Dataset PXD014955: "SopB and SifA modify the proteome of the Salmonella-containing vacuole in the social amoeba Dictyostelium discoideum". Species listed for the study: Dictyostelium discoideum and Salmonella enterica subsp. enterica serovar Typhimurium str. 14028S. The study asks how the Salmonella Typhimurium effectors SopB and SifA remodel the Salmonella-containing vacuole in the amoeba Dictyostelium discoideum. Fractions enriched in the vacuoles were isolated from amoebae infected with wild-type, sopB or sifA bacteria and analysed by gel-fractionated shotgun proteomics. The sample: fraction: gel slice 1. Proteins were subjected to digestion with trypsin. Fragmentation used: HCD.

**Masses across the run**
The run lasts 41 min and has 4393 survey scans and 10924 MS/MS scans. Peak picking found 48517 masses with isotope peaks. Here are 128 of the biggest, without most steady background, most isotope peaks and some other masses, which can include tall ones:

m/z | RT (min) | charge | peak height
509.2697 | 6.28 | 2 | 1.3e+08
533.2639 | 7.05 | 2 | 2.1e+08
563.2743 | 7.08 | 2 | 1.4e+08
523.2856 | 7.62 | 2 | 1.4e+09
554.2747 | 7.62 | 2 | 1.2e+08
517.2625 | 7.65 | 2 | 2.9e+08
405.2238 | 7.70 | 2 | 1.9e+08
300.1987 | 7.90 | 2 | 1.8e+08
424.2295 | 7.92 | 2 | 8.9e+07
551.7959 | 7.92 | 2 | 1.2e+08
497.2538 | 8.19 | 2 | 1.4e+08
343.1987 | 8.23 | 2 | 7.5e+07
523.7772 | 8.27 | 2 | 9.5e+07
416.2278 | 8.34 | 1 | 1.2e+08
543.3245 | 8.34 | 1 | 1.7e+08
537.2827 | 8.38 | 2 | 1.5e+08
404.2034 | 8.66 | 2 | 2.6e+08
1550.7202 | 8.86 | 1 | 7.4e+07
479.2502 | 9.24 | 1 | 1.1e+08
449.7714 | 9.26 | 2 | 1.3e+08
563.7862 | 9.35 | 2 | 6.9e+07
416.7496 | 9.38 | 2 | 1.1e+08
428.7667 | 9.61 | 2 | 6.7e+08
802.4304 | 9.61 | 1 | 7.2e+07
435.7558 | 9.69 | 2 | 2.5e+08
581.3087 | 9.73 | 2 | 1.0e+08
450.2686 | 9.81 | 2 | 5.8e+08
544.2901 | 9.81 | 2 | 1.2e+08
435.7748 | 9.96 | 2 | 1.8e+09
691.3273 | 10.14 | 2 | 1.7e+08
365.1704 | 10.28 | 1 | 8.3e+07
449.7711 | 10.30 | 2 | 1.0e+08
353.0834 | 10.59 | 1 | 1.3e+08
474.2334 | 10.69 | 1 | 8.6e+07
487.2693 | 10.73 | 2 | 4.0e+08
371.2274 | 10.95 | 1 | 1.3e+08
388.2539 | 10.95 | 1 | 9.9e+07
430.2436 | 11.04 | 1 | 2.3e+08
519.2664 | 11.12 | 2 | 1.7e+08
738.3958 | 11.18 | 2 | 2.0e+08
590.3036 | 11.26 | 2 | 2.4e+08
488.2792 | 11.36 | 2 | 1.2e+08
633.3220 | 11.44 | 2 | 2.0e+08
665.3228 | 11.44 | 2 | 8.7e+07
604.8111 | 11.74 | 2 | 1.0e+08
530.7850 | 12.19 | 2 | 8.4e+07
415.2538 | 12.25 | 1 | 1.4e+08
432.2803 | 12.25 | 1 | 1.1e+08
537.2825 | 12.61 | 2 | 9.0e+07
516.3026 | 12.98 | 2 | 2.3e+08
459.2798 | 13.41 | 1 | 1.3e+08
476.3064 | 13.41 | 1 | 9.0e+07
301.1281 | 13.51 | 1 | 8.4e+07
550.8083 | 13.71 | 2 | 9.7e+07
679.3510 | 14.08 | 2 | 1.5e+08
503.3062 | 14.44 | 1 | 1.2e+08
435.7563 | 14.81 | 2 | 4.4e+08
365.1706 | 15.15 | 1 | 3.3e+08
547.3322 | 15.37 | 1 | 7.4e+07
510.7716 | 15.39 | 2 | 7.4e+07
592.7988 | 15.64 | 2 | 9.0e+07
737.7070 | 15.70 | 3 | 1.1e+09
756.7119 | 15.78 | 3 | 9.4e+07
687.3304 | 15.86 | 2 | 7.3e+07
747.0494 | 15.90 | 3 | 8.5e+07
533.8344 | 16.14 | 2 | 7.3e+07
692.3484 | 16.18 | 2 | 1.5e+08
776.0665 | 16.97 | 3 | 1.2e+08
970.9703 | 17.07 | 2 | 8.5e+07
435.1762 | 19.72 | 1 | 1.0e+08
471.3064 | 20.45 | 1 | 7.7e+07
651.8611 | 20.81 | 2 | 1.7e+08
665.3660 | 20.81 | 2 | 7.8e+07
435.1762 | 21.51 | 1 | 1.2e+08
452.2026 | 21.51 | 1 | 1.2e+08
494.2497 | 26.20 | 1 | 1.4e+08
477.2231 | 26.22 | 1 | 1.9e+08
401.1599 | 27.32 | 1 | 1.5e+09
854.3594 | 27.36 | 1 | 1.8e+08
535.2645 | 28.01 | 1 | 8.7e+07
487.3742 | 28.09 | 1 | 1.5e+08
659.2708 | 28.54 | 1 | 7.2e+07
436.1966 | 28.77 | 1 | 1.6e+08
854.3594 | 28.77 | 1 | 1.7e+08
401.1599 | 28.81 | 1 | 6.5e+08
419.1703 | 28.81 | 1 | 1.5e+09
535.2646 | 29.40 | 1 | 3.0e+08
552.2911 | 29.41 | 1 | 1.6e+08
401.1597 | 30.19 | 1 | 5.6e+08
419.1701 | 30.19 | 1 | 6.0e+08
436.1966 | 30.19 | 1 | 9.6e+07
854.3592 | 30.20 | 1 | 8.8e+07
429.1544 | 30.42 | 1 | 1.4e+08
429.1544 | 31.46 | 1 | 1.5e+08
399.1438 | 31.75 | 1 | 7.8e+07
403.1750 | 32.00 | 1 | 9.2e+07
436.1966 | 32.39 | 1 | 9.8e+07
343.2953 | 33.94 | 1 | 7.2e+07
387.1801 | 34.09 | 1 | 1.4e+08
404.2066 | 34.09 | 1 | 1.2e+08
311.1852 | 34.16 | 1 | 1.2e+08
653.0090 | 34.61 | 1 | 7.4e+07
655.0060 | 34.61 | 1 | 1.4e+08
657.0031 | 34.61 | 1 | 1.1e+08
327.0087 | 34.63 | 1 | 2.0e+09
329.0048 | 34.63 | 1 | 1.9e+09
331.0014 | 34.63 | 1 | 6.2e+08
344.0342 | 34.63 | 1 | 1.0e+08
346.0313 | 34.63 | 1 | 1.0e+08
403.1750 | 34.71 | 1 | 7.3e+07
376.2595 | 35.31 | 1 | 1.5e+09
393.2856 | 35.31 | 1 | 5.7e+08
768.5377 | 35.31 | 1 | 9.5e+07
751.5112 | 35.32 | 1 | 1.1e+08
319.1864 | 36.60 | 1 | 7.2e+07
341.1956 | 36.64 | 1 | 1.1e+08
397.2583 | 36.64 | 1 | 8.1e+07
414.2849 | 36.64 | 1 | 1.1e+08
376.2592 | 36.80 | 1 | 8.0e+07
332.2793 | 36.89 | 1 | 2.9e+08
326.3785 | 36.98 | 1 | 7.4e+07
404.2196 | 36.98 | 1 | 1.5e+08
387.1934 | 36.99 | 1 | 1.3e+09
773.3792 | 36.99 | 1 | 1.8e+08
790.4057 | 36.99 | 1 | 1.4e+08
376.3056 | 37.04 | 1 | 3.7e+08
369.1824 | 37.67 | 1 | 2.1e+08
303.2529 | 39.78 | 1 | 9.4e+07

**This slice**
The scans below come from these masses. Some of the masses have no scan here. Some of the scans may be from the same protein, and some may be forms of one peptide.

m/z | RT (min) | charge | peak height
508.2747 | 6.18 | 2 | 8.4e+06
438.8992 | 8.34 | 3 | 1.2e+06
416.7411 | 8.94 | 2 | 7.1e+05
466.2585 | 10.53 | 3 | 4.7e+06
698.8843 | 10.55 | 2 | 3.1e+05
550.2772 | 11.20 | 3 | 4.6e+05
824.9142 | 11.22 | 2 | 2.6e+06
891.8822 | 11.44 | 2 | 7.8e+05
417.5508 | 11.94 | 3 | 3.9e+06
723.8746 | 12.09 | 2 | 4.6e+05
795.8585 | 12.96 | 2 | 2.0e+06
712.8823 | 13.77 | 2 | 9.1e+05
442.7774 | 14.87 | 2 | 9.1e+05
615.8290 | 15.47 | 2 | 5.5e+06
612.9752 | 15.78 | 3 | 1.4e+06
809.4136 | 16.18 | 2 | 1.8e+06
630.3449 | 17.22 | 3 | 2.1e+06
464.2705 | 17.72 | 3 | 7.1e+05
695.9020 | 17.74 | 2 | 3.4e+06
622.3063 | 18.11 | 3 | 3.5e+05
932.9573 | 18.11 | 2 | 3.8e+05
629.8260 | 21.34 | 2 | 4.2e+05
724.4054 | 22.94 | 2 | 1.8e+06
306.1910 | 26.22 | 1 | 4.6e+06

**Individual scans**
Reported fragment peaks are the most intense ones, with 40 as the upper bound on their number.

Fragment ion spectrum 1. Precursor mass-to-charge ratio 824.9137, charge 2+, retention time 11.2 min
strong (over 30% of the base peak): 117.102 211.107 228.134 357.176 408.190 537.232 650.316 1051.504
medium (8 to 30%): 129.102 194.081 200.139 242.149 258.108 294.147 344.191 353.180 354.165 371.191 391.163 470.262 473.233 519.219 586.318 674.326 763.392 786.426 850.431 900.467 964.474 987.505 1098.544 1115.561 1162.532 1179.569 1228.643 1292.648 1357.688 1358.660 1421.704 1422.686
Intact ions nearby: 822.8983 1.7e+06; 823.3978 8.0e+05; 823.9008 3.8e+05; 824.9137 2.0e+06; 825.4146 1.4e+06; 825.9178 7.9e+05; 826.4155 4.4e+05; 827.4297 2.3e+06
Fragment annotation:
294.147: y2
408.190: y3
537.232: y4
650.316: y5
850.431: y7
964.474: y8
1051.504: y9
1179.569: y10
1292.648: y11
228.134: b2
357.176: b3
470.262: b4
129.102: y1-H2O
344.191: y3-CH4SO
391.163: y3-NH3
473.233: y4-CH4SO
519.219: y4-H2O
586.318: y5-CH4SO
987.505: y9-CH4SO
1115.561: y10-CH4SO
1162.532: y10-NH3
1228.643: y11-CH4SO
1357.688: y12-CH4SO
211.107: b2-NH3
200.139: a2
242.149: internal LQ
258.108: internal QE
353.180: internal QEL-H2O
371.191: internal QEL
Assignment: VQELQSNSILENM[Oxidation]K (confidence 99%)

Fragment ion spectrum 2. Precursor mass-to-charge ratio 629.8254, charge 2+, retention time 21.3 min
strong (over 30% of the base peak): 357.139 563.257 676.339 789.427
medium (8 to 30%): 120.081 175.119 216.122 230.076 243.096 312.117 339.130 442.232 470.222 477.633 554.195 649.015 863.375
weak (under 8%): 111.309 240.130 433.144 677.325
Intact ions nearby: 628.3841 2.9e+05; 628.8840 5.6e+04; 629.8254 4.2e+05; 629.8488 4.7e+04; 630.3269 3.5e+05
Fragment annotation:
175.119: y1
563.257: y4
676.339: y5
789.427: y6
243.096: b2
357.139: b3
470.222: b4
433.144: y3-NH3
339.130: b3-H2O
230.076: internal DN
Assignment: [Formyl]-VDNILILC[Carbamidomethyl]DR (confidence 90%)

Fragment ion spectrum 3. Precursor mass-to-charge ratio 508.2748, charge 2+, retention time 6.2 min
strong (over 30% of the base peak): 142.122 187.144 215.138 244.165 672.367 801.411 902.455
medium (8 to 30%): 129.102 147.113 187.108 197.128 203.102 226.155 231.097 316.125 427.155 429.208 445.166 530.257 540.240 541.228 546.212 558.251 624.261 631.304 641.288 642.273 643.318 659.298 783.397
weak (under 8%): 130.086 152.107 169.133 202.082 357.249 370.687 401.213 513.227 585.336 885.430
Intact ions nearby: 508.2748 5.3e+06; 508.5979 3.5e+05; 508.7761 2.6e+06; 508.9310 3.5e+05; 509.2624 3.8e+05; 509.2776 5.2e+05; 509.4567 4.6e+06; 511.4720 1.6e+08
Fragment annotation:
147.113: y1
244.165: y2
357.249: y3
585.336: y5
672.367: y6
801.411: y7
401.213: y7^2+
902.455: y8
215.138: b2
659.298: b6
129.102: y1-H2O
130.086: y1-NH3
226.155: y2-H2O
783.397: y7-H2O
885.430: y8-NH3
197.128: b2-H2O
641.288: b6-H2O
642.273: b6-NH3
187.144: a2
631.304: a6
202.082: internal SN
203.102: internal TE-CO
231.097: internal TE
316.125: internal SNN
429.208: internal SNNI
445.166: internal ESNN
Assignment: ITESNNIPK (confidence 99%)

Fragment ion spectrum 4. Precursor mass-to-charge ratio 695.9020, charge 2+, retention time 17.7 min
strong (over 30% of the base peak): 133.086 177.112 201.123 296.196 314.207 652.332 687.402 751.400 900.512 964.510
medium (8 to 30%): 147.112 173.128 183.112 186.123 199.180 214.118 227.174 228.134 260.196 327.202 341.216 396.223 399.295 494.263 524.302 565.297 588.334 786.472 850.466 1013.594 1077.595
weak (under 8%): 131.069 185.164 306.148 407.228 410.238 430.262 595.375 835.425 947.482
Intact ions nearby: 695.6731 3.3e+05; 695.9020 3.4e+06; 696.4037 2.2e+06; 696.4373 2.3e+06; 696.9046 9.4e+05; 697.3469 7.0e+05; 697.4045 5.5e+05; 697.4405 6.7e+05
Fragment annotation:
147.112: y1
260.196: y2
407.228: y3
494.263: y4
565.297: y5
652.332: y6
751.400: y7
850.466: y8
964.510: y9
1077.595: y10
201.123: b2
314.207: b3
430.262: y4-CH4SO
588.334: y6-CH4SO
687.402: y7-CH4SO
786.472: y8-CH4SO
900.512: y9-CH4SO
947.482: y9-NH3
1013.594: y10-CH4SO
183.112: b2-H2O
296.196: b3-H2O
524.302: b5-NH3
173.128: a2
186.123: internal NV-CO
199.180: internal LI-CO
214.118: internal NV
227.174: internal LI
228.134: internal IN
327.202: internal INV
341.216: internal LIN
Assignment: LSLINVVSASM[Oxidation]IK (confidence 99%)

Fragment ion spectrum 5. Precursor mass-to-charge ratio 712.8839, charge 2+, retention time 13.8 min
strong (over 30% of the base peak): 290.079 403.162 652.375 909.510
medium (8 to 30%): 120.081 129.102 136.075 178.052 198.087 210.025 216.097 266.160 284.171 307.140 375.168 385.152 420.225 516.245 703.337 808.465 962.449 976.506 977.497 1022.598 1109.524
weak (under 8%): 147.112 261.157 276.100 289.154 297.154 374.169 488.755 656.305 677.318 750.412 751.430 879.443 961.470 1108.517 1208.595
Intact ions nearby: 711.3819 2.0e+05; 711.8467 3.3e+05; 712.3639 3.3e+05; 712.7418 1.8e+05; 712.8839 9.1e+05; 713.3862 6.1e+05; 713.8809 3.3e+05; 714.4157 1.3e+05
Fragment annotation:
147.112: y1
284.171: y2
652.375: y6
808.465: y8
909.510: y9
1022.598: y10
290.079: b2
403.162: b3
516.245: b4
129.102: y1-H2O
266.160: y2-H2O
385.152: b3-H2O
656.305: b6-H2O
375.168: a3
Assignment: [Formyl]-NM[Oxidation]IITGVPASIHK (confidence 90%)

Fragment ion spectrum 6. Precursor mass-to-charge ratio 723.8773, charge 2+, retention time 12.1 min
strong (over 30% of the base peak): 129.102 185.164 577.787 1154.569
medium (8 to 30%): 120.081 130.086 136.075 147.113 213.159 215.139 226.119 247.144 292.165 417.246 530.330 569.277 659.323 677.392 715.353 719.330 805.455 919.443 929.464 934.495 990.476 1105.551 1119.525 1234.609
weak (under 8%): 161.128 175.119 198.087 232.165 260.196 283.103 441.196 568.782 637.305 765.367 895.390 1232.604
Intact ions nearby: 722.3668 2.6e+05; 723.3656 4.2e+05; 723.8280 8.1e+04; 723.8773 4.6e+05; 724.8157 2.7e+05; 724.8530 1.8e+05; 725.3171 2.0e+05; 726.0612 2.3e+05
Fragment annotation:
147.113: y1
260.196: y2
929.464: y7
1154.569: y9
577.787: y9^2+
659.323: y10^2+
292.165: b2
129.102: y1-H2O
130.086: y1-NH3
568.782: y9-H2O^2+
569.277: y9-NH3^2+
120.081: imm(F)
136.075: imm(Y)
Assignment: KYPQTYEEFIK via the M+1 peak (confidence 90%)

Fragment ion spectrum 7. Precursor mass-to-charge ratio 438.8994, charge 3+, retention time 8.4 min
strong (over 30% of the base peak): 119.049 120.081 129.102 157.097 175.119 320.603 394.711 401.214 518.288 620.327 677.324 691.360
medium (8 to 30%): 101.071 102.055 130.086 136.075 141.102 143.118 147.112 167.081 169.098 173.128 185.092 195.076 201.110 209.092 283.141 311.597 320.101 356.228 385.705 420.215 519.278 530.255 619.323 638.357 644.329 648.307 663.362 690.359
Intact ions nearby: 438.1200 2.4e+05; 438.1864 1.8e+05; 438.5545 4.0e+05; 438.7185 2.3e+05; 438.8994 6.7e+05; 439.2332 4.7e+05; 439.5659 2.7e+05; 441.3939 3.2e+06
Fragment annotation:
175.119: y1
401.214: y3
201.110: y3^2+
530.255: y4
677.324: y5
356.228: b3
638.357: b6
283.141: internal PGQ
101.071: imm(Q)
102.055: imm(E)
120.081: imm(F)
Assignment: NKLPGQFEPER (confidence 98%)

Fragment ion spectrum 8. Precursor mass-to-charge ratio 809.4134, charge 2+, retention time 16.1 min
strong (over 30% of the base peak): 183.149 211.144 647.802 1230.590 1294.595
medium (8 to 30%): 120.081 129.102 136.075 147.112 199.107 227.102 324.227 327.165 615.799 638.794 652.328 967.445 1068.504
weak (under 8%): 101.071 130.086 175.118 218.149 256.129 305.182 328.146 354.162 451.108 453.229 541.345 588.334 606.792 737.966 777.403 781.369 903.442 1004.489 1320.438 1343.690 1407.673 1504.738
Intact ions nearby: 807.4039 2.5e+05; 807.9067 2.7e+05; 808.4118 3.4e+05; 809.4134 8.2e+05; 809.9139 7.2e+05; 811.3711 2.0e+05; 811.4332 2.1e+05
Fragment annotation:
147.112: y1
218.149: y2
305.182: y3
652.328: y6
781.369: y7
967.445: y8
1068.504: y9
1294.595: y11
647.802: y11^2+
1407.673: y12
1504.738: y13
211.144: b2
324.227: b3
129.102: y1-H2O
130.086: y1-NH3
588.334: y6-CH4SO
1230.590: y11-CH4SO
615.799: y11-CH4SO^2+
638.794: y11-H2O^2+
183.149: a2
199.107: internal PE-CO
227.102: internal PE
Assignment: LPIPETWETM[Oxidation]VSAK (confidence 99%)

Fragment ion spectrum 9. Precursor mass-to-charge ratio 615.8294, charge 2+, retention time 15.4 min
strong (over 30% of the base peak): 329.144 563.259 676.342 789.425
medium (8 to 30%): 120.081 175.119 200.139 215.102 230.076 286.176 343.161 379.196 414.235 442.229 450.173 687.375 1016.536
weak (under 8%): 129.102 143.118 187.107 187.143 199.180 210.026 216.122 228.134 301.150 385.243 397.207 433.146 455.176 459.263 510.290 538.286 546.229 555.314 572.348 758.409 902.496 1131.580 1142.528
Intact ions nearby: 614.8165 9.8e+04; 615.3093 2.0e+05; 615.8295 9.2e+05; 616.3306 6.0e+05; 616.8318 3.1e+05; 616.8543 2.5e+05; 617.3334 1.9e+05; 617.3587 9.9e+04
Compared with scan 2, the neutral mass is about 27.99 Da lighter. Recurring here: that scan's y1, y4, y5 and y6. Moved by the same mass: scan 2's b2 to 215.102, b3 to 329.144, b4 to 442.229.
Fragment annotation:
175.119: y1
450.173: y3
563.259: y4
676.342: y5
789.425: y6
1131.580: y9
215.102: b2
329.144: b3
442.229: b4
555.314: b5
433.146: y3-NH3
546.229: y4-NH3
538.286: b5-NH3
187.107: a2
301.150: a3
414.235: a4
200.139: internal NI-CO
228.134: internal NI
230.076: internal DN
343.161: internal DNI
Assignment: VDNILILC[Carbamidomethyl]DR (confidence 99%)

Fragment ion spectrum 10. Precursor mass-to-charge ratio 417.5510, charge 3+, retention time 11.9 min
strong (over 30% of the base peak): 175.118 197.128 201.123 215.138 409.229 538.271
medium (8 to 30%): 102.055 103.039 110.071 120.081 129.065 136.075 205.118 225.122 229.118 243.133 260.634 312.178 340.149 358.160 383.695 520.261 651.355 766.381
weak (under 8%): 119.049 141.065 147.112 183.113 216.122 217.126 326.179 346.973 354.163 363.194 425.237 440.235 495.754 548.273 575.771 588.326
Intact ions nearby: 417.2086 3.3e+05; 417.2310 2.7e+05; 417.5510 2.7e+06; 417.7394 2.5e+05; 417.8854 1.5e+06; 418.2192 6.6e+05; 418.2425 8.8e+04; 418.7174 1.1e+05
Fragment annotation:
175.118: y1
312.178: y2
409.229: y3
205.118: y3^2+
538.271: y4
651.355: y5
326.179: y5^2+
766.381: y6
383.695: y6^2+
440.235: y7^2+
243.133: b2
520.261: y4-H2O
260.634: y4-H2O^2+
495.754: y8-H2O^2+
225.122: b2-H2O
354.163: b3-H2O
102.055: a1
215.138: a2
201.123: internal LD-CO
229.118: internal LD
340.149: internal ELD-H2O
358.160: internal ELD
110.071: imm(H)
Assignment: EIELDIEPHR (confidence 99%)

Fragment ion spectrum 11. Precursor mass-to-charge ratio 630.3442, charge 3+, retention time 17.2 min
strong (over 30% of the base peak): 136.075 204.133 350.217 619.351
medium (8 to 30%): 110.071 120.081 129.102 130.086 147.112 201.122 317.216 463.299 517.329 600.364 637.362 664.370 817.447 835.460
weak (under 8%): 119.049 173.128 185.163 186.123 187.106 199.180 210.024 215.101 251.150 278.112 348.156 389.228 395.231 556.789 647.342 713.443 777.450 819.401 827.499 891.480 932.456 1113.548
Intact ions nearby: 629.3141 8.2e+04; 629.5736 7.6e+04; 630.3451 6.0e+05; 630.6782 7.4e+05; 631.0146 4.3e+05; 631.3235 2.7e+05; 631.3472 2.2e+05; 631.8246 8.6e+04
Fragment annotation:
147.112: y1
204.133: y2
317.216: y3
517.329: y5
664.370: y6
777.450: y7
389.228: y7^2+
350.217: b3
463.299: b4
637.362: b6
835.460: b8
556.789: b10^2+
129.102: y1-H2O
130.086: y1-NH3
186.123: y2-H2O
187.106: y2-NH3
600.364: y6-CH4SO
647.342: y6-NH3
827.499: y8-CH4SO
619.351: b6-H2O
817.447: b8-H2O
185.163: a2
173.128: internal IS-CO
201.122: internal IS
251.150: internal LH
278.112: internal YN
348.156: internal IM[Oxidation]S
110.071: imm(H)
136.075: imm(Y)
Assignment: VLHISSPTYNIM[Oxidation]SILGK (confidence 99%)

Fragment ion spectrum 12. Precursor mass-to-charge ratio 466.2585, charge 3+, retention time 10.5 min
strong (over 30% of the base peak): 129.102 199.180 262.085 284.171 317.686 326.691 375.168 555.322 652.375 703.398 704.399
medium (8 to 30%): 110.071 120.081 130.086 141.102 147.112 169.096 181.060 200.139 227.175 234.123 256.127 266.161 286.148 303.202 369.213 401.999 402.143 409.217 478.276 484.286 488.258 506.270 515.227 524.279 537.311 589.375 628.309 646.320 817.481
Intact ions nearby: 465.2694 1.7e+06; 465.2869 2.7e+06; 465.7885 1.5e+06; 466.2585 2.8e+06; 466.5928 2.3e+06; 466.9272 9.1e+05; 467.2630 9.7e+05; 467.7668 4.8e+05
Relative to scan 5, this peptide measures about 28.00 Da lighter. Shared peaks include scan 5's y1, y2 and y6. Shifted by that mass: scan 5's b2 to 262.085, b3 to 375.168.
Fragment annotation:
147.112: y1
284.171: y2
484.286: y4
555.322: y5
652.375: y6
326.691: y6^2+
262.085: b2
375.168: b3
646.320: b6
129.102: y1-H2O
130.086: y1-NH3
266.161: y2-H2O
537.311: y5-H2O
317.686: y6-H2O^2+
628.309: b6-H2O
141.102: internal PA-CO
169.096: internal PA
199.180: internal II-CO
227.175: internal II
256.127: internal PAS
369.213: internal PASI
409.217: internal ASIH
506.270: internal PASIH
110.071: imm(H)
Assignment: NM[Oxidation]IITGVPASIHK (confidence 99%)

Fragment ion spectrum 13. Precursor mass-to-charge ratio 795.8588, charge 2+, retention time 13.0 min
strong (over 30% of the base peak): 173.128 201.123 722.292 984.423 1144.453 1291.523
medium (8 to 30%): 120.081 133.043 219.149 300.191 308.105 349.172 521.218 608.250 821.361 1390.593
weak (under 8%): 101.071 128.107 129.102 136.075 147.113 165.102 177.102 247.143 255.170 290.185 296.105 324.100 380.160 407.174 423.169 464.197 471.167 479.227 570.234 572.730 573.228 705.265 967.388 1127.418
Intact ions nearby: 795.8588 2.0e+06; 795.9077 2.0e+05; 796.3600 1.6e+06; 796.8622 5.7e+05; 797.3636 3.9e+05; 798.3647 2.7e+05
Fragment annotation:
147.113: y1
349.172: y3
464.197: y4
521.218: y5
608.250: y6
722.292: y7
821.361: y8
984.423: y9
1144.453: y10
572.730: y10^2+
1291.523: y11
1390.593: y12
201.123: b2
300.191: b3
129.102: y1-H2O
705.265: y7-NH3
967.388: y9-NH3
1127.418: y10-NH3
173.128: a2
219.149: internal VF-CO
247.143: internal VF
296.105: internal C[Carbamidomethyl]Y-CO
308.105: internal FC[Carbamidomethyl]
324.100: internal C[Carbamidomethyl]Y
407.174: internal VFC[Carbamidomethyl]
423.169: internal C[Carbamidomethyl]YV
471.167: internal FC[Carbamidomethyl]Y
570.234: internal VFC[Carbamidomethyl]Y
120.081: imm(F)
133.043: imm(C(cam))
136.075: imm(Y)
573.228: y10^2+ M+1
Assignment: TVVFC[Carbamidomethyl]YVNSGDSDK (confidence 99%)

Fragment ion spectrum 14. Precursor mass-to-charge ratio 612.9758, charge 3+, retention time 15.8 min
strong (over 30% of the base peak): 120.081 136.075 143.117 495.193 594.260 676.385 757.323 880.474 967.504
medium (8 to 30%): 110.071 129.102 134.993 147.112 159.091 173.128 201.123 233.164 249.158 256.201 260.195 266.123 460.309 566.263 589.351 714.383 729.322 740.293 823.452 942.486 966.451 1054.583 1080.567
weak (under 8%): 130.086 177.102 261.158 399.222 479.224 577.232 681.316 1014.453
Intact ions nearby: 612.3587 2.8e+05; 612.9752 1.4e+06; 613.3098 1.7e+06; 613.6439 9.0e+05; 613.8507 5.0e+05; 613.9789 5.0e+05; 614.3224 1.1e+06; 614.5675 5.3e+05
Fragment annotation:
147.112: y1
260.195: y2
460.309: y4
589.351: y5
676.385: y6
823.452: y7
880.474: y8
967.504: y9
266.123: b2
495.193: b4
594.260: b5
757.323: b6
479.224: b8^2+
1014.453: b9
129.102: y1-H2O
130.086: y1-NH3
577.232: b5-NH3
740.293: b6-NH3
566.263: a5
173.128: internal IS-CO
201.123: internal IS
110.071: imm(H)
120.081: imm(F)
136.075: imm(Y)
Assignment: HQNDVYISGFSESILK (confidence 99%)

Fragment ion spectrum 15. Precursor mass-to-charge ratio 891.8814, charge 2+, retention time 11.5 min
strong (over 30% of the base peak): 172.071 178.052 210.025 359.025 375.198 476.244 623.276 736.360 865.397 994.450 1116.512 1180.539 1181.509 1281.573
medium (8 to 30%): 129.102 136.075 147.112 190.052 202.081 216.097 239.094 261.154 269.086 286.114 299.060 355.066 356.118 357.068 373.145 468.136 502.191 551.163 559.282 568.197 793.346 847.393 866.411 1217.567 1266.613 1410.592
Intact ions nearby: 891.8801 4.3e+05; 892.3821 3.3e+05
Fragment annotation:
147.112: y1
261.154: y2
375.198: y3
476.244: y4
623.276: y5
736.360: y6
865.397: y7
994.450: y8
1180.539: y9
1281.573: y10
172.071: b2
286.114: b3
373.145: b4
502.191: b5
129.102: y1-H2O
559.282: y5-CH4SO
847.393: y7-H2O
1217.567: y10-CH4SO
269.086: b3-NH3
356.118: b4-NH3
202.081: internal NS
216.097: internal TN
Assignment: GNNSETWEELM[Oxidation]TNNK (confidence 99%)

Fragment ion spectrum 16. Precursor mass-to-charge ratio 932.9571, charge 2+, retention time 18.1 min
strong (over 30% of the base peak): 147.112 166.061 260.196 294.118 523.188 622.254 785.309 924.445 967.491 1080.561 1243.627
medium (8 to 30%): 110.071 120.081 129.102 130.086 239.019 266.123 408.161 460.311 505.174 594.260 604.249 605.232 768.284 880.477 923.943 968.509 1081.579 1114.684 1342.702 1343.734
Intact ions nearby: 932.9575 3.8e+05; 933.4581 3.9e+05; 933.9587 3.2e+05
Against scan 14, the neutral mass is about 27.99 Da heavier. The peaks in common include that scan's y1, y2, y4 and y8. Shifted by that mass: scan 14's b2 to 294.118, b4 to 523.188, b5 to 622.254.
Fragment annotation:
147.112: y1
260.196: y2
460.311: y4
880.477: y8
166.061: b1
294.118: b2
408.161: b3
523.188: b4
622.254: b5
129.102: y1-H2O
130.086: y1-NH3
505.174: b4-H2O
604.249: b5-H2O
605.232: b5-NH3
266.123: a2
594.260: a5
923.943: p-H2O^2+
924.445: p-NH3^2+
110.071: imm(H)
120.081: imm(F)
Assignment: [Formyl]-HQNDVYISGFSESILK (confidence 90%)

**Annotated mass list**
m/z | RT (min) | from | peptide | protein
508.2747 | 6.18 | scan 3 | ITESNNIPK | WD40 repeat-containing protein (Q54CB5)
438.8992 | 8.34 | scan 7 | NKLPGQFEPER | WD40 repeat-containing protein (Q54CB5)
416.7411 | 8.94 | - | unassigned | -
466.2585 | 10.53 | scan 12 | NM[Oxidation]IITGVPASIHK | WD40 repeat-containing protein (Q54CB5)
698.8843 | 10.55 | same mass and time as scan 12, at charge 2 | NM[Oxidation]IITGVPASIHK | WD40 repeat-containing protein (Q54CB5)
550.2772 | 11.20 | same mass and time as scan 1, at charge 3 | VQELQSNSILENM[Oxidation]K | WD40 repeat-containing protein (Q54CB5)
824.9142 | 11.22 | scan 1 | VQELQSNSILENM[Oxidation]K | WD40 repeat-containing protein (Q54CB5)
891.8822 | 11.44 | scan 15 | GNNSETWEELM[Oxidation]TNNK | WD40 repeat-containing protein (Q54CB5)
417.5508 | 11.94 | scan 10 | EIELDIEPHR | WD40 repeat-containing protein (Q54CB5)
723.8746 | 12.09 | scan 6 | KYPQTYEEFIK via the M+1 peak | WD40 repeat-containing protein (Q54CB5)
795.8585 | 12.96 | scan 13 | TVVFC[Carbamidomethyl]YVNSGDSDK | WD40 repeat-containing protein (Q54CB5)
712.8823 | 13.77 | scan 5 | [Formyl]-NM[Oxidation]IITGVPASIHK | WD40 repeat-containing protein (Q54CB5)
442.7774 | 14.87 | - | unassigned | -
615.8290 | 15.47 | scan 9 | VDNILILC[Carbamidomethyl]DR | WD40 repeat-containing protein (Q54CB5)
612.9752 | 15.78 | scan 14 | HQNDVYISGFSESILK | WD40 repeat-containing protein (Q54CB5)
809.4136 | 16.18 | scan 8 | LPIPETWETM[Oxidation]VSAK | WD40 repeat-containing protein (Q54CB5)
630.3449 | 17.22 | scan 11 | VLHISSPTYNIM[Oxidation]SILGK | WD40 repeat-containing protein (Q54CB5)
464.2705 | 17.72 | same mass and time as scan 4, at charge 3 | LSLINVVSASM[Oxidation]IK | WD40 repeat-containing protein (Q54CB5)
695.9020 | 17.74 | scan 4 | LSLINVVSASM[Oxidation]IK | WD40 repeat-containing protein (Q54CB5)
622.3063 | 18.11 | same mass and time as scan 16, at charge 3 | [Formyl]-HQNDVYISGFSESILK | WD40 repeat-containing protein (Q54CB5)
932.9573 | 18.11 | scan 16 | [Formyl]-HQNDVYISGFSESILK | WD40 repeat-containing protein (Q54CB5)
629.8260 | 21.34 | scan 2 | [Formyl]-VDNILILC[Carbamidomethyl]DR | WD40 repeat-containing protein (Q54CB5)
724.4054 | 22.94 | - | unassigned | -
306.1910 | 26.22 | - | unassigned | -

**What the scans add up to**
- Scans 1, 2, 3, 4, 5, 6, 7, 8, 9, 10, 11, 12, 13, 14, 15 and 16: 13 peptides of WD40 repeat-containing protein (DDB_G0293070, Q54CB5). These scans cover residues 95-107, 194-202, 268-306, 313-341, 353-365, 447-460, 509-522, 559-578 and 616-631 of its 2430 residues.